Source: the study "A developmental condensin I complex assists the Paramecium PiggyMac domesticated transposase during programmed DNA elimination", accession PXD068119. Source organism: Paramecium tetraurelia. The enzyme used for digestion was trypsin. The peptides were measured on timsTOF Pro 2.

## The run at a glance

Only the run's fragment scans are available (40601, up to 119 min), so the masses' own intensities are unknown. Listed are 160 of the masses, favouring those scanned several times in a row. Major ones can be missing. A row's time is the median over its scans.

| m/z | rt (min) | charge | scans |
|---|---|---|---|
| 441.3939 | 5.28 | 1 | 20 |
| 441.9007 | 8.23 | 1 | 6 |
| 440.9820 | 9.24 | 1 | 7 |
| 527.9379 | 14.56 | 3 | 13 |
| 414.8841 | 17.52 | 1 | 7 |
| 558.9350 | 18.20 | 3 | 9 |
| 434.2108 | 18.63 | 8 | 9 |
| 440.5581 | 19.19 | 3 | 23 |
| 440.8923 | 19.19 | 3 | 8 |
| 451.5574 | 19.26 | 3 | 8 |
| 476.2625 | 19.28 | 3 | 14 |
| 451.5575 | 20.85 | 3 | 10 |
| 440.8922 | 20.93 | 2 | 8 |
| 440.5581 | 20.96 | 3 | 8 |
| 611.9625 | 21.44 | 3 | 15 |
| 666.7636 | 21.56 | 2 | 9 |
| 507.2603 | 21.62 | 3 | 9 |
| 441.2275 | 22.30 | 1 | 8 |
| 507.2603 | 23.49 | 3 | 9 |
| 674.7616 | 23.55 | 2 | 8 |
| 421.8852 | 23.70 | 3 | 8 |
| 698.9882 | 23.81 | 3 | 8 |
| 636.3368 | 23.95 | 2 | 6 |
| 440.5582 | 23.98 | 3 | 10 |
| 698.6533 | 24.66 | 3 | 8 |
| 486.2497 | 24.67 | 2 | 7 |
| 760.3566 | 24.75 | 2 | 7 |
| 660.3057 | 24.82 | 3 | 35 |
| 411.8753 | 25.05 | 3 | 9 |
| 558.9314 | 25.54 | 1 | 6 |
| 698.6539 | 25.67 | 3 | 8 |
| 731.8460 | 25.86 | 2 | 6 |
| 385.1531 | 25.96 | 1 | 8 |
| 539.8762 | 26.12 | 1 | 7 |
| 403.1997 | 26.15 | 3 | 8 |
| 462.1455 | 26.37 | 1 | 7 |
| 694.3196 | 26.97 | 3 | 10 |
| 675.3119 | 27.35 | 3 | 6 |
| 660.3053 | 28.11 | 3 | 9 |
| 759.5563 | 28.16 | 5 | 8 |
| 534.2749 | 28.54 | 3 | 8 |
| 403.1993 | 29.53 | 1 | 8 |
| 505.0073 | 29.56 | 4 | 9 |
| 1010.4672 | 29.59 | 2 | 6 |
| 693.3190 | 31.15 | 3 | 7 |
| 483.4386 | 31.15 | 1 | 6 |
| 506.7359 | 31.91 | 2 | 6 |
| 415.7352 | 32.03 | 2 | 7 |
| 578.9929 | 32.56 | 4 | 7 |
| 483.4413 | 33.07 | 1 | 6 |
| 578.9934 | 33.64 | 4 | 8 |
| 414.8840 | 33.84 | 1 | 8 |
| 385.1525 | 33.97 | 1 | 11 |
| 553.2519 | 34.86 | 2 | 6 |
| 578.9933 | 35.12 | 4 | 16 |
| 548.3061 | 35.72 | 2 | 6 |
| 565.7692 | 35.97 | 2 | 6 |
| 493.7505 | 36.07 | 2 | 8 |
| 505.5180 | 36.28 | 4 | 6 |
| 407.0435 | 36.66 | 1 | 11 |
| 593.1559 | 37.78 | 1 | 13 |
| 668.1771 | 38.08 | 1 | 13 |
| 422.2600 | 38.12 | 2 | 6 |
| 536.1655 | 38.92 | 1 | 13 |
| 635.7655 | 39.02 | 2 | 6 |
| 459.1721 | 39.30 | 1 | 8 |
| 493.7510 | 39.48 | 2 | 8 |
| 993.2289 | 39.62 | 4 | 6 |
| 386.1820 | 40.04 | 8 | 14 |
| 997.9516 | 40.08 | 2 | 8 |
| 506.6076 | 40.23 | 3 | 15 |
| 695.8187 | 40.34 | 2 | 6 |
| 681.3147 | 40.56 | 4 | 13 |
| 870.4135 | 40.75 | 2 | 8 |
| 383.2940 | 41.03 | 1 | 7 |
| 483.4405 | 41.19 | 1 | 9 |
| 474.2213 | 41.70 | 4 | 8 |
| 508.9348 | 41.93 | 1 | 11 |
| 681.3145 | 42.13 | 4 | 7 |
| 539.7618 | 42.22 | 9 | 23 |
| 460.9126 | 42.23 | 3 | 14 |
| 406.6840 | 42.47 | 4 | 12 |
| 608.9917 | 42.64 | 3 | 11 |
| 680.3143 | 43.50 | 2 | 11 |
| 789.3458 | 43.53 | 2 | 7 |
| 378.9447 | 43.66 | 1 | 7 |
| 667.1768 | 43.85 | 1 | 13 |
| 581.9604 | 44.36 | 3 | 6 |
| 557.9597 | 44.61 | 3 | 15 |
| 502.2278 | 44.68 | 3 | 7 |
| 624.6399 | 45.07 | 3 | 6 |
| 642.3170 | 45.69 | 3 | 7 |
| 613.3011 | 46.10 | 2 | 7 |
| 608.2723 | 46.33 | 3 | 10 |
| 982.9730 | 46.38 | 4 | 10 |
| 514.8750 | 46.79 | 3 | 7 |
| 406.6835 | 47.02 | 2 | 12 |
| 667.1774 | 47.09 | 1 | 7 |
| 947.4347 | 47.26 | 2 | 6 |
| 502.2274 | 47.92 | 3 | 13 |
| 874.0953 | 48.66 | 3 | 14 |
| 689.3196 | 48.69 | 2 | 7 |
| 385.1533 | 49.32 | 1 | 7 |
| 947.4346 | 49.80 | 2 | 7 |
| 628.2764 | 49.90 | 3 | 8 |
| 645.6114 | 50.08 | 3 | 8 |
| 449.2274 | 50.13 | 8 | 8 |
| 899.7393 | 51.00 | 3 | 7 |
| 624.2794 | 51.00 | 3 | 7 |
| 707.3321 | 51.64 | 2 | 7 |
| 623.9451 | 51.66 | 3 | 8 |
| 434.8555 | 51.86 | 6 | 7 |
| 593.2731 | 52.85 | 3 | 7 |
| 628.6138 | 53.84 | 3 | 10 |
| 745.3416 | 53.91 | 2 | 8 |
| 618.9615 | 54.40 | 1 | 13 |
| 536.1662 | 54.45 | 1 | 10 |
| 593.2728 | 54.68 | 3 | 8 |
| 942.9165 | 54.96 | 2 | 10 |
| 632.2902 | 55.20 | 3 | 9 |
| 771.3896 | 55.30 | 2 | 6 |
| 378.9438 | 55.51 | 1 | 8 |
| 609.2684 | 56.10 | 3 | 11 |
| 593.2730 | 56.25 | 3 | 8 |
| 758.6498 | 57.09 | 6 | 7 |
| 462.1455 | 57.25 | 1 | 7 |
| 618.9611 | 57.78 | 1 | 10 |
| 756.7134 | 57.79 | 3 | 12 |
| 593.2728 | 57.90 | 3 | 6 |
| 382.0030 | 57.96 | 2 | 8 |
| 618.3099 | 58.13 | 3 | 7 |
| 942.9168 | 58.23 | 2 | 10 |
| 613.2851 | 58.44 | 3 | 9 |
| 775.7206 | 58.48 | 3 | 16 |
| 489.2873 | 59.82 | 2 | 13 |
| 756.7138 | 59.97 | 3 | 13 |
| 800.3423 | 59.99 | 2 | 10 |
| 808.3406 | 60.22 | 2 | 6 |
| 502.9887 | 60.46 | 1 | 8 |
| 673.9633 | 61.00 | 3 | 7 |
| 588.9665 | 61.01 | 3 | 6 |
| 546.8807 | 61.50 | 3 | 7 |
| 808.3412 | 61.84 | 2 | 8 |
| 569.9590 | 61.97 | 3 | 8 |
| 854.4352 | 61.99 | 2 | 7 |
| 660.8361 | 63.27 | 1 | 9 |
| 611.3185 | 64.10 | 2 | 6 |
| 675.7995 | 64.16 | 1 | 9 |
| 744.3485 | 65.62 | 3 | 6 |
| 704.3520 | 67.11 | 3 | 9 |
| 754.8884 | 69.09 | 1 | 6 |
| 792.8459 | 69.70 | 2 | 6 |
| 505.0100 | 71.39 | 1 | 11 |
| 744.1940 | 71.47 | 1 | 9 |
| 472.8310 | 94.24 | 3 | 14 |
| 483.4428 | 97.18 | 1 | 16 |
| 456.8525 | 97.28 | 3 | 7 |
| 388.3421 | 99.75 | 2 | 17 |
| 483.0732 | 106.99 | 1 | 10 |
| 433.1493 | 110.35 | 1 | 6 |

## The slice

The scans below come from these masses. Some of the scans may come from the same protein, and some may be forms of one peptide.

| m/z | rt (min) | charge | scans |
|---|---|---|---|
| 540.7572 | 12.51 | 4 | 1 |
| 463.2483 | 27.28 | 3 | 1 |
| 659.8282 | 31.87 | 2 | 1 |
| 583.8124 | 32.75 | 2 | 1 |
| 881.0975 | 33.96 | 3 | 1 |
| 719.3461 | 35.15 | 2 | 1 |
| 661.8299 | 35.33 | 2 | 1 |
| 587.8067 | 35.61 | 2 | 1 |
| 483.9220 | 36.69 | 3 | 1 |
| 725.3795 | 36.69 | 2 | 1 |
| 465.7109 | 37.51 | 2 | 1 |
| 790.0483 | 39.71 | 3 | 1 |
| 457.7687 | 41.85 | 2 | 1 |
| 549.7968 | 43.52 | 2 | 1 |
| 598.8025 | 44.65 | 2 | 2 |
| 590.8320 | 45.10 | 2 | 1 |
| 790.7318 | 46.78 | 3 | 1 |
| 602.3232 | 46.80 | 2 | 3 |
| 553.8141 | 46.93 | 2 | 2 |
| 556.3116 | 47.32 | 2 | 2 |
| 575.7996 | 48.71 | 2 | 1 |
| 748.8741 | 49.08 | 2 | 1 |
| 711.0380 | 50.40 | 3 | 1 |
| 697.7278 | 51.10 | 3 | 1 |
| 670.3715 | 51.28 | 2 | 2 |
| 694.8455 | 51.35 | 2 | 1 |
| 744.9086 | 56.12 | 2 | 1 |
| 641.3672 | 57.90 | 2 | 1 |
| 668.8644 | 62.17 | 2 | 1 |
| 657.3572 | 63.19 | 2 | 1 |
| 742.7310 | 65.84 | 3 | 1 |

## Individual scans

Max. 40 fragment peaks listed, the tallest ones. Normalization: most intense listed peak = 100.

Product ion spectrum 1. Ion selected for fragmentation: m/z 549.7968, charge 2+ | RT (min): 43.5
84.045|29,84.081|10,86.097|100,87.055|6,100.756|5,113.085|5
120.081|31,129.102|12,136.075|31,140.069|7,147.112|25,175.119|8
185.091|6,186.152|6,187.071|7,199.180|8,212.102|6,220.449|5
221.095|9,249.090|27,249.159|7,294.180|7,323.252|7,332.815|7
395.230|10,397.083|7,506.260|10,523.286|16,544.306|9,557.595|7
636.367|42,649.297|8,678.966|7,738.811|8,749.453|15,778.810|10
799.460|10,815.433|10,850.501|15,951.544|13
Peptide matches: {"M[+15.9949]TTLIQTFK": "99%"}
Peak identities: 147.11 is y1, 294.18 is y2, 395.23 is y3, 523.29 is y4, 636.37 is y5, 749.45 is y6, 850.50 is y7, 951.54 is y8, 249.09 is b2, 129.10 is y1-H2O, 506.26 is y4-NH3, 185.09 is b2-CH4SO, 221.10 is a2, 84.05 is immonium Q-NH3, 84.08 is immonium K-NH3, 86.10 is immonium L/I, 120.08 is immonium F

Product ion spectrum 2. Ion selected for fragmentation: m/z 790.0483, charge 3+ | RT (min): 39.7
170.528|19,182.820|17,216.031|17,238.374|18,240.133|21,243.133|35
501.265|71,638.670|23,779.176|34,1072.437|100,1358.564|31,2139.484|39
Peptide matches: {"IENPNKPILYNPDDDEPEQK": "60%"}
Peak identities: 501.27 is y4, 1072.44 is y9, 243.13 is b2

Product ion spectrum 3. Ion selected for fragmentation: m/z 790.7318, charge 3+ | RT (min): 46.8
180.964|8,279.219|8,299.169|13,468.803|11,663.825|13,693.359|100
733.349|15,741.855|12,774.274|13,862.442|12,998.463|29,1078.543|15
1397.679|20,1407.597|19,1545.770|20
Peptide matches: {"VAQSLNNVFATNIHQASQNADK": "60%"}
Peak identities: 733.35 is y7, 998.46 is y9, 663.83 is y12^2, 1397.68 is y13, 299.17 is b3

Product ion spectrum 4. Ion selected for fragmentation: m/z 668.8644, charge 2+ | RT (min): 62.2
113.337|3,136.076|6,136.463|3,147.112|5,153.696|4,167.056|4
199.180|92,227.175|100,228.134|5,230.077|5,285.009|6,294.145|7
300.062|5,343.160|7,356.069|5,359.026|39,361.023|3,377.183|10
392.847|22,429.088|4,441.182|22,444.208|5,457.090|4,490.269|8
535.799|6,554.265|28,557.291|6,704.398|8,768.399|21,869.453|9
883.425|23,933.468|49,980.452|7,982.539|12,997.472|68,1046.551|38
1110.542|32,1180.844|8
Peptide matches: {"LLINDTLLM[+15.9949]M[+15.9949]K": "99%"}
Peak identities: 147.11 is y1, 294.15 is y2, 441.18 is y3, 554.27 is y4, 768.40 is y6, 883.43 is y7, 997.47 is y8, 1110.54 is y9, 227.18 is b2, 377.18 is y3-CH4SO, 490.27 is y4-CH4SO, 704.40 is y6-CH4SO, 933.47 is y8-CH4SO, 980.45 is y8-NH3, 1046.55 is y9-CH4SO, 199.18 is a2, 228.13 is int IN, 230.08 is int ND, 343.16 is int IND, 444.21 is int INDT

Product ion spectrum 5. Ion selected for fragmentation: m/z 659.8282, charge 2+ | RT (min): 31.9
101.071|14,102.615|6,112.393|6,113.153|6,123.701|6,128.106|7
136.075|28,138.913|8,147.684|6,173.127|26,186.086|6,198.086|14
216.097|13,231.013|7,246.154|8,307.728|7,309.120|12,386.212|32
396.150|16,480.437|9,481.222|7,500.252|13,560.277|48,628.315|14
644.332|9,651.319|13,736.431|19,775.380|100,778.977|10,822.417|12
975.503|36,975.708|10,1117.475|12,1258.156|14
Peptide matches: {"QSQSIFQNPGGR": "99%"}
Peak identities: 386.21 is y4, 500.25 is y5, 628.32 is y6, 775.38 is y7, 975.50 is y9, 216.10 is b2, 198.09 is b2-H2O, 101.07 is a1, 651.32 is parent-NH3^2

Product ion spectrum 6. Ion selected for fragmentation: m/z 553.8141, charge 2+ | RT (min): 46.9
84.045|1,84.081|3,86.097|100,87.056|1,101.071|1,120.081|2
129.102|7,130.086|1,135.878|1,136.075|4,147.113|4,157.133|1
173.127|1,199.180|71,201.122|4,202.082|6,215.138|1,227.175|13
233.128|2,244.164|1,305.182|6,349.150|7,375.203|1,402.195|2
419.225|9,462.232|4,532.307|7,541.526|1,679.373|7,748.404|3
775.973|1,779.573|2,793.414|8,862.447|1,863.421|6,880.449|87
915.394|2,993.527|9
Peptide matches: {"IISNFLNSAK": "99%"}
Peak identities: 147.11 is y1, 305.18 is y3, 419.23 is y4, 532.31 is y5, 679.37 is y6, 793.41 is y7, 880.45 is y8, 993.53 is y9, 227.18 is b2, 129.10 is y1-H2O, 130.09 is y1-NH3, 201.12 is y2-NH3, 402.20 is y4-NH3, 862.45 is y8-H2O, 863.42 is y8-NH3, 199.18 is a2, 202.08 is int SN, 349.15 is int SNF, 375.20 is int NFL, 462.23 is int ISNF, 84.08 is immonium K-NH3, 86.10 is immonium L/I, 87.06 is immonium N, 120.08 is immonium F

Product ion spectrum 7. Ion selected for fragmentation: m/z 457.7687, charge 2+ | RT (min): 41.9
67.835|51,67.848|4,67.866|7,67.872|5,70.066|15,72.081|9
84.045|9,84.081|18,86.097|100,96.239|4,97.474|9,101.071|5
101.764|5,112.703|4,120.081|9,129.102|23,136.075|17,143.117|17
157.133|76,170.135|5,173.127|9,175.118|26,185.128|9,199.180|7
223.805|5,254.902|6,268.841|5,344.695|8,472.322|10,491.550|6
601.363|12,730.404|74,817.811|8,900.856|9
Peptide matches: {"AIEEALLR": "95%"}
Peak identities: 175.12 is y1, 472.32 is y4, 601.36 is y5, 730.40 is y6, 185.13 is b2, 157.13 is a2, 84.05 is immonium E-H2O, 86.10 is immonium L/I

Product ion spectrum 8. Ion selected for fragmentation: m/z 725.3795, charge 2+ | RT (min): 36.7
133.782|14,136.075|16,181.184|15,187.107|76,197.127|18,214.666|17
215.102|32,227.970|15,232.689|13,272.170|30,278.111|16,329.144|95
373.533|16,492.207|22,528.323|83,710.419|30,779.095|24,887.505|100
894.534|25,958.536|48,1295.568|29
Peptide matches: {"DVNYALM[+15.9949]VGAKPR": "99%"}
Peak identities: 272.17 is y2, 528.32 is y5, 887.51 is y8, 215.10 is b2, 329.14 is b3, 492.21 is b4, 187.11 is a2, 278.11 is int NY, 136.08 is immonium Y

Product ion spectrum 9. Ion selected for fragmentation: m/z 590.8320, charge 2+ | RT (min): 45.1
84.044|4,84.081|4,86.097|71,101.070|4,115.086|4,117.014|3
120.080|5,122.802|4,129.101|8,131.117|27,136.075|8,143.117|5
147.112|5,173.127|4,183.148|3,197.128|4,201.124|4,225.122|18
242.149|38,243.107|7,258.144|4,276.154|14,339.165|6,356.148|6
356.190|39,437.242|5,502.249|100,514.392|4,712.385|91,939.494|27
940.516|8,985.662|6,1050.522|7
Peptide matches: {"LQNLPLPEEK": "99%"}
Peak identities: 147.11 is y1, 276.15 is y2, 502.25 is y4, 712.39 is y6, 242.15 is b2, 356.19 is b3, 129.10 is y1-H2O, 258.14 is y2-H2O, 225.12 is b2-NH3, 339.17 is b3-NH3, 243.11 is int QN, 84.04 is immonium E-H2O, 84.08 is immonium K-NH3, 86.10 is immonium L/I, 101.07 is immonium Q

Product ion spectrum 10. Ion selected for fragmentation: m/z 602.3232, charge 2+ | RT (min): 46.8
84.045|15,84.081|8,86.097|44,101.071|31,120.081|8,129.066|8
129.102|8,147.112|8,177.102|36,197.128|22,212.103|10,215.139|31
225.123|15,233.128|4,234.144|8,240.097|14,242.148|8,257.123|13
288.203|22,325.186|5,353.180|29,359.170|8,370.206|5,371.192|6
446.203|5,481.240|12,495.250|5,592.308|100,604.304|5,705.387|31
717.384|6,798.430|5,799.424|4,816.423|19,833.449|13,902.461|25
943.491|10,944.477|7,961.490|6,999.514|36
Peptide matches: {"ELQQLPNFSK": "99%"}
Peak identities: 147.11 is y1, 234.14 is y2, 495.25 is y4, 592.31 is y5, 705.39 is y6, 833.45 is y7, 371.19 is b3, 129.10 is y1-H2O, 816.42 is y7-NH3, 943.49 is y8-H2O, 944.48 is y8-NH3, 225.12 is b2-H2O, 353.18 is b3-H2O, 481.24 is b4-H2O, 215.14 is a2, 212.10 is int PN, 242.15 is int LQ, 257.12 is int QQ, 325.19 is int LPN, 359.17 is int PNF, 370.21 is int LQQ, 446.20 is int PNFS, 84.05 is immonium E-H2O, 84.08 is immonium K-NH3, 86.10 is immonium L/I, 101.07 is immonium Q, 120.08 is immonium F

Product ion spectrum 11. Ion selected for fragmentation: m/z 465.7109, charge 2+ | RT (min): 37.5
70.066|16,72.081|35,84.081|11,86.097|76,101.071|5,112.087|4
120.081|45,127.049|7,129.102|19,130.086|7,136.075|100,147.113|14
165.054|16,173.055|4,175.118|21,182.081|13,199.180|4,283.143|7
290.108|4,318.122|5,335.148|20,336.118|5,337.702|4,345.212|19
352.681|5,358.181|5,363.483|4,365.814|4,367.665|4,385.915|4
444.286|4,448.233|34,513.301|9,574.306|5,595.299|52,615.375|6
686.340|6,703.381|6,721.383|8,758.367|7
Peptide matches: {"GDYFIC[+57.0215]R": "98%"}
Peak identities: 175.12 is y1, 335.15 is y2, 448.23 is y3, 595.30 is y4, 758.37 is y5, 173.06 is b2, 336.12 is b3, 318.12 is y2-NH3, 86.10 is immonium L/I, 112.09 is immonium R-NH3, 120.08 is immonium F, 136.08 is immonium Y

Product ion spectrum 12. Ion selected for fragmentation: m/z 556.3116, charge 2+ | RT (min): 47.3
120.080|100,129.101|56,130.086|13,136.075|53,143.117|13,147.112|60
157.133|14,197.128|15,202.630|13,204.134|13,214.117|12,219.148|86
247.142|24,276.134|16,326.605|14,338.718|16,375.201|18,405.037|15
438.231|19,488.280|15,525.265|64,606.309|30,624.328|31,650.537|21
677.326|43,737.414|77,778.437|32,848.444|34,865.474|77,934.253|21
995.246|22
Peptide matches: {"VFQLVSYQK": "99%"}
Peak identities: 147.11 is y1, 438.23 is y3, 525.27 is y4, 624.33 is y5, 737.41 is y6, 865.47 is y7, 247.14 is b2, 375.20 is b3, 488.28 is b4, 129.10 is y1-H2O, 130.09 is y1-NH3, 848.44 is y7-NH3, 219.15 is a2, 276.13 is int FQ, 120.08 is immonium F, 136.08 is immonium Y

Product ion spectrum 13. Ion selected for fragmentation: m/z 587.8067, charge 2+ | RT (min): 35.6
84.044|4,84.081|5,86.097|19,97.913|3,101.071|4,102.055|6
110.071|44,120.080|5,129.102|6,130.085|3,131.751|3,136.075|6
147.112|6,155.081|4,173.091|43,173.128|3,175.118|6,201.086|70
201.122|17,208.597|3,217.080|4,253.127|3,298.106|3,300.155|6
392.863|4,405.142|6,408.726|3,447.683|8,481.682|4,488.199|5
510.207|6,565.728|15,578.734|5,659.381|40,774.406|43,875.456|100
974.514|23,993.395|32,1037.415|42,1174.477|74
Peptide matches: {"AEVTDASNVLR": "99%"}
Peak identities: 175.12 is y1, 659.38 is y6, 774.41 is y7, 875.46 is y8, 974.51 is y9, 201.09 is b2, 300.16 is b3, 173.09 is a2, 173.13 is int VT-CO, 201.12 is int VT, 217.08 is int TD, 84.04 is immonium E-H2O, 86.10 is immonium L/I, 102.06 is immonium E

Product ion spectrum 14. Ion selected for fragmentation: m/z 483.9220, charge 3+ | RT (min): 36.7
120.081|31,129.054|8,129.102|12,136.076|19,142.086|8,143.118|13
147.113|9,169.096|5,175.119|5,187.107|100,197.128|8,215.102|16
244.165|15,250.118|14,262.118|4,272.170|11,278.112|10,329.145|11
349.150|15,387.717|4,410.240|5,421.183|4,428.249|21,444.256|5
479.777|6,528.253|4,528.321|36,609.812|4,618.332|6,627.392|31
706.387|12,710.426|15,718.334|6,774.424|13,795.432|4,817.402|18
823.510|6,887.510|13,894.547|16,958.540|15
The same neutral mass as scan 8, at another charge and at about the same time. The peaks in common include scan 8's b2, b3, y2, y5 and y8.
Peptide matches: {"DVNYALM[+15.9949]VGAKPR": "99%"}
Peak identities: 175.12 is y1, 272.17 is y2, 528.32 is y5, 627.39 is y6, 774.42 is y7, 387.72 is y7^2, 887.51 is y8, 444.26 is y8^2, 958.54 is y9, 479.78 is y9^2, 618.33 is y11^2, 215.10 is b2, 329.15 is b3, 710.43 is y7-CH4SO, 823.51 is y8-CH4SO, 894.55 is y9-CH4SO, 609.81 is y11-NH3^2, 187.11 is a2, 250.12 is int NY-CO, 278.11 is int NY, 349.15 is int NYA, 136.08 is immonium Y

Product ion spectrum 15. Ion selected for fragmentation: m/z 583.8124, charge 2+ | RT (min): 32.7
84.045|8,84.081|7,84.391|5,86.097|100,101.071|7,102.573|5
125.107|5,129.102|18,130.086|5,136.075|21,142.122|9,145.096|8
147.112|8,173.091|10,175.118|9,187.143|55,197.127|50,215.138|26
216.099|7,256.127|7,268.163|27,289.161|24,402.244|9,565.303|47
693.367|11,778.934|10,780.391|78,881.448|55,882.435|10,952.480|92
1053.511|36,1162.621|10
Peptide matches: {"LTATSQYLGGR": "99%"}
Peak identities: 175.12 is y1, 289.16 is y3, 402.24 is y4, 565.30 is y5, 693.37 is y6, 780.39 is y7, 881.45 is y8, 952.48 is y9, 215.14 is b2, 197.13 is b2-H2O, 268.16 is b3-H2O, 187.14 is a2, 145.10 is int TA-CO, 173.09 is int TA, 84.05 is immonium Q-NH3, 86.10 is immonium L/I, 101.07 is immonium Q, 136.08 is immonium Y

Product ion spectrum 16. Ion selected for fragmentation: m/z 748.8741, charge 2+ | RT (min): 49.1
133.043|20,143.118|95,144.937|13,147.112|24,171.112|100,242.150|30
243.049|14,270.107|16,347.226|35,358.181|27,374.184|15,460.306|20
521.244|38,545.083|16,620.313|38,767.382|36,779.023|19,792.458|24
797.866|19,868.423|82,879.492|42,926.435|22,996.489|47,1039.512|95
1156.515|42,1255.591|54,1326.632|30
Peptide matches: {"AVASEC[+57.0215]SANFISIK": "99%"}
Peak identities: 147.11 is y1, 347.23 is y3, 460.31 is y4, 792.46 is y7, 879.49 is y8, 1039.51 is y9, 1255.59 is y11, 1326.63 is y12, 171.11 is b2, 242.15 is b3, 143.12 is a2, 133.04 is immonium C(cam)

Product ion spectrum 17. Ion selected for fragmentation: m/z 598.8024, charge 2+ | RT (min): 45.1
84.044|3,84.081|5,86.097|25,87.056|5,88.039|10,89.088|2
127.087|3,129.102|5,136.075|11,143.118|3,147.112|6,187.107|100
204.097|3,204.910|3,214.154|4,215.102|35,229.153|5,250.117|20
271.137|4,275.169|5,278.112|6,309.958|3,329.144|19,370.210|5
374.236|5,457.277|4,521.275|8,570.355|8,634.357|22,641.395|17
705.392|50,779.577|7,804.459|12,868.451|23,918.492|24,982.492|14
Relative to scan 14, the neutral mass is about 253.15 Da lighter. Recurring here: scan 14's b2 and b3. Shifted by that mass: that scan's y5 to 275.17 (y3 here), y6 to 374.24 (y4 here), y7 to 521.28 (y5 here), y8 to 634.36 (y6 here), y9 to 705.39 (y7 here).
Peptide matches: {"DVNYALM[+15.9949]VGAK": "99%"}
Peak identities: 147.11 is y1, 275.17 is y3, 374.24 is y4, 521.28 is y5, 634.36 is y6, 705.39 is y7, 868.45 is y8, 982.49 is y9, 215.10 is b2, 329.14 is b3, 129.10 is y1-H2O, 457.28 is y5-CH4SO, 570.36 is y6-CH4SO, 641.40 is y7-CH4SO, 804.46 is y8-CH4SO, 88.04 is a1, 187.11 is a2, 250.12 is int NY-CO, 278.11 is int NY, 84.08 is immonium K-NH3, 86.10 is immonium L/I, 87.06 is immonium N, 136.08 is immonium Y

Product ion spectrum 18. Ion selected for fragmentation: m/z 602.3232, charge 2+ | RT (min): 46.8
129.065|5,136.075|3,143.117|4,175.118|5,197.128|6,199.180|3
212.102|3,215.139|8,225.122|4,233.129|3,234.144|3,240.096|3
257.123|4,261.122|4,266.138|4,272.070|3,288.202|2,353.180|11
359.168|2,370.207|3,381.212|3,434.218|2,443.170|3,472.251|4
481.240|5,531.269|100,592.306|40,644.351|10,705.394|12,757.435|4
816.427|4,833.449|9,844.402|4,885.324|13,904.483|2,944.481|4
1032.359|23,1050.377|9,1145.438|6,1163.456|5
The same precursor as scan 10 and at about the same time. Shared peaks include that scan's y2, y5, y6 and y7.
Peptide matches: {"ELQQLPNFSK": "99%"}
Peak identities: 234.14 is y2, 381.21 is y3, 592.31 is y5, 705.39 is y6, 833.45 is y7, 816.43 is y7-NH3, 944.48 is y8-NH3, 472.25 is y8-H2O^2, 225.12 is b2-H2O, 353.18 is b3-H2O, 481.24 is b4-H2O, 215.14 is a2, 359.17 is int PNF, 370.21 is int LQQ
Another precursor seems to contribute: EC[+57.0215]SNHFQM[+15.9949]LIPVC[+57.0215]R/3 at m/z 602.94, with 175.12 is y1, 434.22 is y3, 531.27 is y4, 644.35 is y5, 757.44 is y6, 1050.38 is b8, 1163.46 is b9

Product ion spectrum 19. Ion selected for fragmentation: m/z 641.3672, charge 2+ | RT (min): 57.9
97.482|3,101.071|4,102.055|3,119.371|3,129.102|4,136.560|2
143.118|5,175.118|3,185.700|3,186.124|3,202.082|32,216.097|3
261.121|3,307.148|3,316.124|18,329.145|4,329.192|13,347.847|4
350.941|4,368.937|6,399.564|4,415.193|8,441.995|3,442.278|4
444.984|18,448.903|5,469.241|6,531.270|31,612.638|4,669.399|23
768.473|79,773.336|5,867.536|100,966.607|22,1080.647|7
Peptide matches: {"NSNVVVNLLGPR": "99%"}
Peak identities: 175.12 is y1, 329.19 is y3, 442.28 is y4, 669.40 is y6, 768.47 is y7, 867.54 is y8, 966.61 is y9, 1080.65 is y10, 202.08 is b2, 316.12 is b3, 415.19 is b4

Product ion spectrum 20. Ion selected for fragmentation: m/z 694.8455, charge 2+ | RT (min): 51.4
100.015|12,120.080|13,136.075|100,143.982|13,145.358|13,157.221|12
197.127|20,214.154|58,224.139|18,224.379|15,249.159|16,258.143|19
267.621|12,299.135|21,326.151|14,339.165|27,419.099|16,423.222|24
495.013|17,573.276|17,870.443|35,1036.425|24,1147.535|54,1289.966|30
Peptide matches: {"QLNYGYVQFEK": "90%"}
Peak identities: 423.22 is y3, 870.44 is y7, 1147.54 is y9, 258.14 is y2-H2O, 224.14 is b2-H2O, 339.17 is b3-NH3, 214.15 is a2, 120.08 is immonium F, 136.08 is immonium Y

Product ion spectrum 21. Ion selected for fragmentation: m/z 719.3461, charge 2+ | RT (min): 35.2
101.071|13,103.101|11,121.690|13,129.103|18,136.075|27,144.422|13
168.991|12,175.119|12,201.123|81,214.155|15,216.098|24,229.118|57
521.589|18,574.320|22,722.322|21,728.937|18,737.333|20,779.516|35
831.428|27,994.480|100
Peptide matches: {"DLSQYQEQEVAK": "90%"}
Peak identities: 574.32 is y5, 831.43 is y7, 994.48 is y8, 229.12 is b2, 129.10 is y1-H2O, 201.12 is a2, 216.10 is int SQ, 101.07 is immonium Q, 136.08 is immonium Y

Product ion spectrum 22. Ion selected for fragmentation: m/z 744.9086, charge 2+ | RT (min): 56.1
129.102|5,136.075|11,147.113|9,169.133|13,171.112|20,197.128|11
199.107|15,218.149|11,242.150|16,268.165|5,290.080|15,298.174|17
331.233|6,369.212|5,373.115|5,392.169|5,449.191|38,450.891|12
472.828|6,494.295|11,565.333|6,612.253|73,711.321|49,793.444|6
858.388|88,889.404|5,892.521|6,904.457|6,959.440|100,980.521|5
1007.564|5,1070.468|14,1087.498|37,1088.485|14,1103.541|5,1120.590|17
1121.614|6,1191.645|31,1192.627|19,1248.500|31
Peptide matches: {"TPVANNVDLAYLAK": "99%"}
Peak identities: 147.11 is y1, 218.15 is y2, 331.23 is y3, 494.30 is y4, 565.33 is y5, 793.44 is y7, 1120.59 is y10, 1191.65 is y11, 199.11 is b2, 298.17 is b3, 369.21 is b4, 129.10 is y1-H2O, 171.11 is a2, 268.17 is int PVA, 136.08 is immonium Y

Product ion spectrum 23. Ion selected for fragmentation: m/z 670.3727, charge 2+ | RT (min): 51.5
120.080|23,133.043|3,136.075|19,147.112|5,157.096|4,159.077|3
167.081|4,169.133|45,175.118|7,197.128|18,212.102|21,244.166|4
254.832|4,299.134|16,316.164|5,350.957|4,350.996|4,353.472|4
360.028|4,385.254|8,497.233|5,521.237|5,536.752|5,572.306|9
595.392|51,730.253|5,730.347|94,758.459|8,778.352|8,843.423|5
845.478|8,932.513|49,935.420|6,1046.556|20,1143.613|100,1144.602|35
Peptide matches: {"PVPNSSYPIPLR": "99%"}
Peak identities: 175.12 is y1, 385.25 is y3, 595.39 is y5, 758.46 is y6, 845.48 is y7, 932.51 is y8, 1046.56 is y9, 1143.61 is y10, 572.31 is y10^2, 197.13 is b2, 169.13 is a2, 212.10 is int PN, 299.13 is int PNS, 136.08 is immonium Y

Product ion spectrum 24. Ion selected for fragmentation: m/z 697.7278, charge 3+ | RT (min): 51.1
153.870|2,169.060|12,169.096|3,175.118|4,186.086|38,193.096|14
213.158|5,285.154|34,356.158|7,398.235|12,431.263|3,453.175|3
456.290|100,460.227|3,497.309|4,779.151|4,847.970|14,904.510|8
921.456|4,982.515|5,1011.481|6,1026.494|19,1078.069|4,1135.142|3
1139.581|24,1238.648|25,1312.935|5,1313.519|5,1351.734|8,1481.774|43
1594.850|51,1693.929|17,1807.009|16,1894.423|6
Peptide matches: {"GQVIVIGATNRPNSIDPALR": "90%"}
Peak identities: 175.12 is y1, 456.29 is y4, 1481.77 is y14, 1594.85 is y15, 1693.93 is y16, 1807.01 is y17, 186.09 is b2, 285.15 is b3, 398.24 is b4, 497.31 is b5, 169.06 is b2-NH3, 169.10 is int PA, 213.16 is int VI

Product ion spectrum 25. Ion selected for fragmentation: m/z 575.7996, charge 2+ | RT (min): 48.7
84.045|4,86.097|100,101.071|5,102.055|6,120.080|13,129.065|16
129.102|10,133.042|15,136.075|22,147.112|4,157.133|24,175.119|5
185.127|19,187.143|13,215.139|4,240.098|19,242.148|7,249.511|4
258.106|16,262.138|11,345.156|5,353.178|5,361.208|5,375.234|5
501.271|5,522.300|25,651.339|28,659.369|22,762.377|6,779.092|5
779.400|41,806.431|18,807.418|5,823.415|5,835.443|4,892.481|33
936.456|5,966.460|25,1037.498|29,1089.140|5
Peptide matches: {"IAC[+57.0215]FNALVDK": "99%"}
Peak identities: 147.11 is y1, 262.14 is y2, 361.21 is y3, 659.37 is y6, 806.43 is y7, 966.46 is y8, 1037.50 is y9, 185.13 is b2, 345.16 is b3, 129.10 is y1-H2O, 157.13 is a2, 86.10 is immonium L/I, 120.08 is immonium F, 133.04 is immonium C(cam)

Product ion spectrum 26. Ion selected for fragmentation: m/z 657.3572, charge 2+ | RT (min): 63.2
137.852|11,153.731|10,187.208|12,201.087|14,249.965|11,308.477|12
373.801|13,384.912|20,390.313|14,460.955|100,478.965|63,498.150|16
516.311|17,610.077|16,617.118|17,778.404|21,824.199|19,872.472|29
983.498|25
Peptide matches: {"EALQNEIDLLR": "75%"}
Peak identities: 516.31 is y4, 872.47 is y7, 201.09 is b2, 983.50 is y8-NH3

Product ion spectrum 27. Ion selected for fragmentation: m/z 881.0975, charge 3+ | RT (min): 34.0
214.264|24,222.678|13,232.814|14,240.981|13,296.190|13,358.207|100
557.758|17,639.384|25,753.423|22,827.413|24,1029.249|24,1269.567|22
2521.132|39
Peptide matches: {"LM[+15.9949]QRPNAPSSQQQQDYNPLAPNK": "60%"}
Peak identities: 358.21 is y3, 639.38 is y6, 753.42 is y7, 827.41 is b7

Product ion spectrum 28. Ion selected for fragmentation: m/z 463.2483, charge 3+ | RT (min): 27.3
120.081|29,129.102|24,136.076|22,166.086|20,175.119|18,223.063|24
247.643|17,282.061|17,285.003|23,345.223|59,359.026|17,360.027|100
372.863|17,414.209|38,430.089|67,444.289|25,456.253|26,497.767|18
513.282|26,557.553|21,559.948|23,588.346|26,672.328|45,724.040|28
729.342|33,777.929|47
Peptide matches: {"RAE[+57.0215]VTDASNVLR": "25%", "[+57.0215]-RAEVTDASNVLR": "15%"}
These differ only in where the modification sits.
Peak identities, assuming the first: 175.12 is y1, 588.35 is y5, 414.21 is b3, 513.28 is b4

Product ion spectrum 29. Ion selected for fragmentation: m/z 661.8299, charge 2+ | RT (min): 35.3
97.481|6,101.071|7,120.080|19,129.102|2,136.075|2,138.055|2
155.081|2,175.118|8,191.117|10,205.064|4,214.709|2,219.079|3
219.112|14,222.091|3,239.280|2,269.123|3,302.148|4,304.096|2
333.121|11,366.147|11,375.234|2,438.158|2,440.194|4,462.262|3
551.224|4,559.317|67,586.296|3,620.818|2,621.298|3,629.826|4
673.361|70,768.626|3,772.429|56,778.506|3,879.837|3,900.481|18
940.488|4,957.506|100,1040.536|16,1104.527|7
Peptide matches: {"FAM[+15.9949]GQVNPSSLR": "99%"}
Peak identities: 175.12 is y1, 375.23 is y3, 462.26 is y4, 559.32 is y5, 673.36 is y6, 772.43 is y7, 900.48 is y8, 957.51 is y9, 219.11 is b2, 366.15 is b3, 551.22 is b5, 940.49 is y9-NH3, 302.15 is b3-CH4SO, 586.30 is b6-CH4SO, 191.12 is a2, 629.83 is parent-CH4SO^2, 205.06 is int M[+15.9949]G, 219.08 is int AM[+15.9949], 333.12 is int M[+15.9949]GQ, 101.07 is immonium Q, 120.08 is immonium F

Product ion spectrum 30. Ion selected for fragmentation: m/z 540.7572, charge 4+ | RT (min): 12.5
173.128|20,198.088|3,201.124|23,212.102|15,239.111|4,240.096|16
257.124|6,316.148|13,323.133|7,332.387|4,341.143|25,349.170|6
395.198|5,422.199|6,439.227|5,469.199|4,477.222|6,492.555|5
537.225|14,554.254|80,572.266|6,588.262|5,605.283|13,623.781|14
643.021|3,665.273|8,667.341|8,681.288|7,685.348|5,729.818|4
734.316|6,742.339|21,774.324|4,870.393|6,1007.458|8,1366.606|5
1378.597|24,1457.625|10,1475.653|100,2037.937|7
Peptide matches: {"QQTVDIPNEQHQHQQSDK": "99%"}
Peak identities: 349.17 is y3, 477.22 is y4, 605.28 is y5, 742.34 is y6, 870.39 is y7, 1007.46 is y8, 422.20 is y10^3, 1378.60 is y11, 1475.65 is y12, 492.56 is y12^3, 257.12 is b2, 572.27 is b5, 685.35 is b6, 588.26 is y5-NH3, 623.78 is y10-H2O^2, 681.29 is y11-NH3^2, 1457.63 is y12-H2O, 729.82 is y12-NH3^2, 239.11 is b2-H2O, 240.10 is b2-NH3, 341.14 is b3-NH3, 439.23 is b4-H2O, 554.25 is b5-H2O, 667.34 is b6-H2O, 173.13 is int TV-CO, 201.12 is int TV, 212.10 is int PN, 316.15 is int TVD, 469.20 is int PNEQ, 734.32 is int PNEQHQ

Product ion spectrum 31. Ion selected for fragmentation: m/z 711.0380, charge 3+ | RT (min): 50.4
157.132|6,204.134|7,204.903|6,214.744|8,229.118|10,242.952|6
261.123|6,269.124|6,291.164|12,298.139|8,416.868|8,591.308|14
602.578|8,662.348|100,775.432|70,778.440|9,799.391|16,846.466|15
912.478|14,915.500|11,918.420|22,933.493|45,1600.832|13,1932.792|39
Peptide matches: {"LDSLNQQIGTQSAIAQTASGK": "99%"}
Peak identities: 204.13 is y2, 291.16 is y3, 591.31 is y6, 662.35 is y7, 775.43 is y8, 846.47 is y9, 933.49 is y10, 229.12 is b2, 799.39 is b7, 912.48 is b8, 298.14 is b3-H2O

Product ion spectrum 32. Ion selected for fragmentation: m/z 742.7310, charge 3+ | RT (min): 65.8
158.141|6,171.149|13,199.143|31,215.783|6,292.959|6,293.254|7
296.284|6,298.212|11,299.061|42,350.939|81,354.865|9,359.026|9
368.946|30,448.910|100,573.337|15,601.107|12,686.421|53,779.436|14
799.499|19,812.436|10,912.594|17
Peptide matches: {"VVVVGNPC[+57.0215]NTNC[+57.0215]LILANQIK": "90%"}
Peak identities: 573.34 is y5, 686.42 is y6, 799.50 is y7, 912.59 is y8, 199.14 is b2, 298.21 is b3, 171.15 is a2

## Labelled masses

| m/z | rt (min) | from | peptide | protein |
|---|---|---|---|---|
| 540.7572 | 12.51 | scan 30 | QQTVDIPNEQHQHQQSDK | Myb-like domain-containing protein (A0DYE4) |
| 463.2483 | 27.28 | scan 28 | RAE[+57.0215]VTDASNVLR (only a guess) | Trichocyst matrix protein (A0E5D5), if the peptide is right |
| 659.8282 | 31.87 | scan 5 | QSQSIFQNPGGR | Polyadenylate-binding protein (A0BN15) |
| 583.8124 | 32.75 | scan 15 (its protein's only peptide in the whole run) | LTATSQYLGGR | Trichocyst matrix protein (A0D0G4) (rests on one peptide) |
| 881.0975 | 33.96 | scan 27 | LM[+15.9949]QRPNAPSSQQQQDYNPLAPNK (uncertain) | Uncharacterized protein (A0D5H9), if the peptide is right |
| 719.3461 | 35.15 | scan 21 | DLSQYQEQEVAK | Uncharacterized protein (A0DM40) |
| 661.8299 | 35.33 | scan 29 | FAM[+15.9949]GQVNPSSLR | Uncharacterized protein (A0E0B8) |
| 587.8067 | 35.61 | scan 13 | AEVTDASNVLR | Trichocyst matrix protein (A0E5D5) |
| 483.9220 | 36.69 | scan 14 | DVNYALM[+15.9949]VGAKPR | Malate dehydrogenase (A0BHM8) |
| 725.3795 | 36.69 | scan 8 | DVNYALM[+15.9949]VGAKPR | Malate dehydrogenase (A0BHM8) |
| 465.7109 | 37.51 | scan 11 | GDYFIC[+57.0215]R | Uncharacterized protein (A0E0B8) |
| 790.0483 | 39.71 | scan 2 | IENPNKPILYNPDDDEPEQK (uncertain) | Uncharacterized protein (A0D5H9), if the peptide is right |
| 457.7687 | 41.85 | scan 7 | AIEEALLR | CRC domain-containing protein (A0BGZ2) |
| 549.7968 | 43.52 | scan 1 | M[+15.9949]TTLIQTFK | Uncharacterized protein (A0D5H9) |
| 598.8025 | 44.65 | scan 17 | DVNYALM[+15.9949]VGAK | Malate dehydrogenase (A0BHM8) |
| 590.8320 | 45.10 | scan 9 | LQNLPLPEEK | Uncharacterized protein (A0D5H9) |
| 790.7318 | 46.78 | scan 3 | VAQSLNNVFATNIHQASQNADK (uncertain) | Uncharacterized protein (A0DM40), if the peptide is right |
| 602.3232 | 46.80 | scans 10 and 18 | ELQQLPNFSK | Uncharacterized protein (A0D5H9) |
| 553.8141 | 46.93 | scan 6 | IISNFLNSAK | Myb-like domain-containing protein (A0DYE4) |
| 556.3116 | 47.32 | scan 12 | VFQLVSYQK | CRC domain-containing protein (A0BGZ2) |
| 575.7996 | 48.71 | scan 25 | IAC[+57.0215]FNALVDK | Uncharacterized protein (A0D5H9) |
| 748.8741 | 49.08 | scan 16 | AVASEC[+57.0215]SANFISIK | Uncharacterized protein (A0E0B8) |
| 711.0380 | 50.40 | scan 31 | LDSLNQQIGTQSAIAQTASGK | Trichocyst matrix protein (A0E5D5) |
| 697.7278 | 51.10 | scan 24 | GQVIVIGATNRPNSIDPALR | Uncharacterized protein (A0E0B8) |
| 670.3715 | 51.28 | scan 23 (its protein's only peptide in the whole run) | PVPNSSYPIPLR | Chromosome undetermined scaffold_129, whole genome shotgun sequence (A0BU73) (rests on one peptide) |
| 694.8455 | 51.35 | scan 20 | QLNYGYVQFEK | Polyadenylate-binding protein (A0BN15) |
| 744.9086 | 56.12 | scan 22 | TPVANNVDLAYLAK | Uncharacterized protein (A0E0B8) |
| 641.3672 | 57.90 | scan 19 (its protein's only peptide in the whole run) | NSNVVVNLLGPR | NAD-dependent epimerase/dehydratase domain-containing protein (A0D8M1) (rests on one peptide) |
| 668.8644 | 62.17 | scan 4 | LLINDTLLM[+15.9949]M[+15.9949]K | Myb-like domain-containing protein (A0DYE4) |
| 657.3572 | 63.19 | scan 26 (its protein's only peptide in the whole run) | EALQNEIDLLR (uncertain) | Uncharacterized protein (A0D349), if the peptide is right (rests on one peptide) |
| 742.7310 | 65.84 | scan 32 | VVVVGNPC[+57.0215]NTNC[+57.0215]LILANQIK | Malate dehydrogenase (A0BHM8) |

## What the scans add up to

- Scans 1, 9, 10, 18 and 25: 4 peptides of Uncharacterized protein (GSPATT00039279001, A0D5H9). These scans cover residues 434-443, 677-686 and 1005-1023 of its 1387 residues. Scans 2 and 27 may belong here too.
- Scans 4, 6 and 30: 3 peptides of Myb-like domain-containing protein (GSPATT00003029001, A0DYE4). These scans cover residues 200-209, 271-288 and 365-375 of its 400 residues.
- Scans 5 and 20: 2 peptides of Polyadenylate-binding protein (GSPATT00030569001, A0BN15). These scans cover residues 146-156 and 451-462 of its 625 residues.
- Scans 7 and 12: 2 peptides of CRC domain-containing protein (GSPATT00028844001, A0BGZ2). These scans cover residues 174-182 and 231-238 of its 373 residues.
- Scans 8, 14, 17 and 32: 3 peptides of Malate dehydrogenase (GSPATT00029080001, A0BHM8). These scans cover residues 116-128 and 162-181 of its 360 residues.
- Scans 11, 16, 22, 24 and 29: 5 peptides of Uncharacterized protein (GSPATT00021903001, A0E0B8). These scans cover residues 163-169, 352-371, 467-478, 543-556 and 677-690 of its 818 residues.
- Scans 13 and 31: 2 peptides of Trichocyst matrix protein (GSPATT00023679001, A0E5D5). These scans cover residues 88-98 and 279-299 of its 364 residues. Scan 28 may belong here too.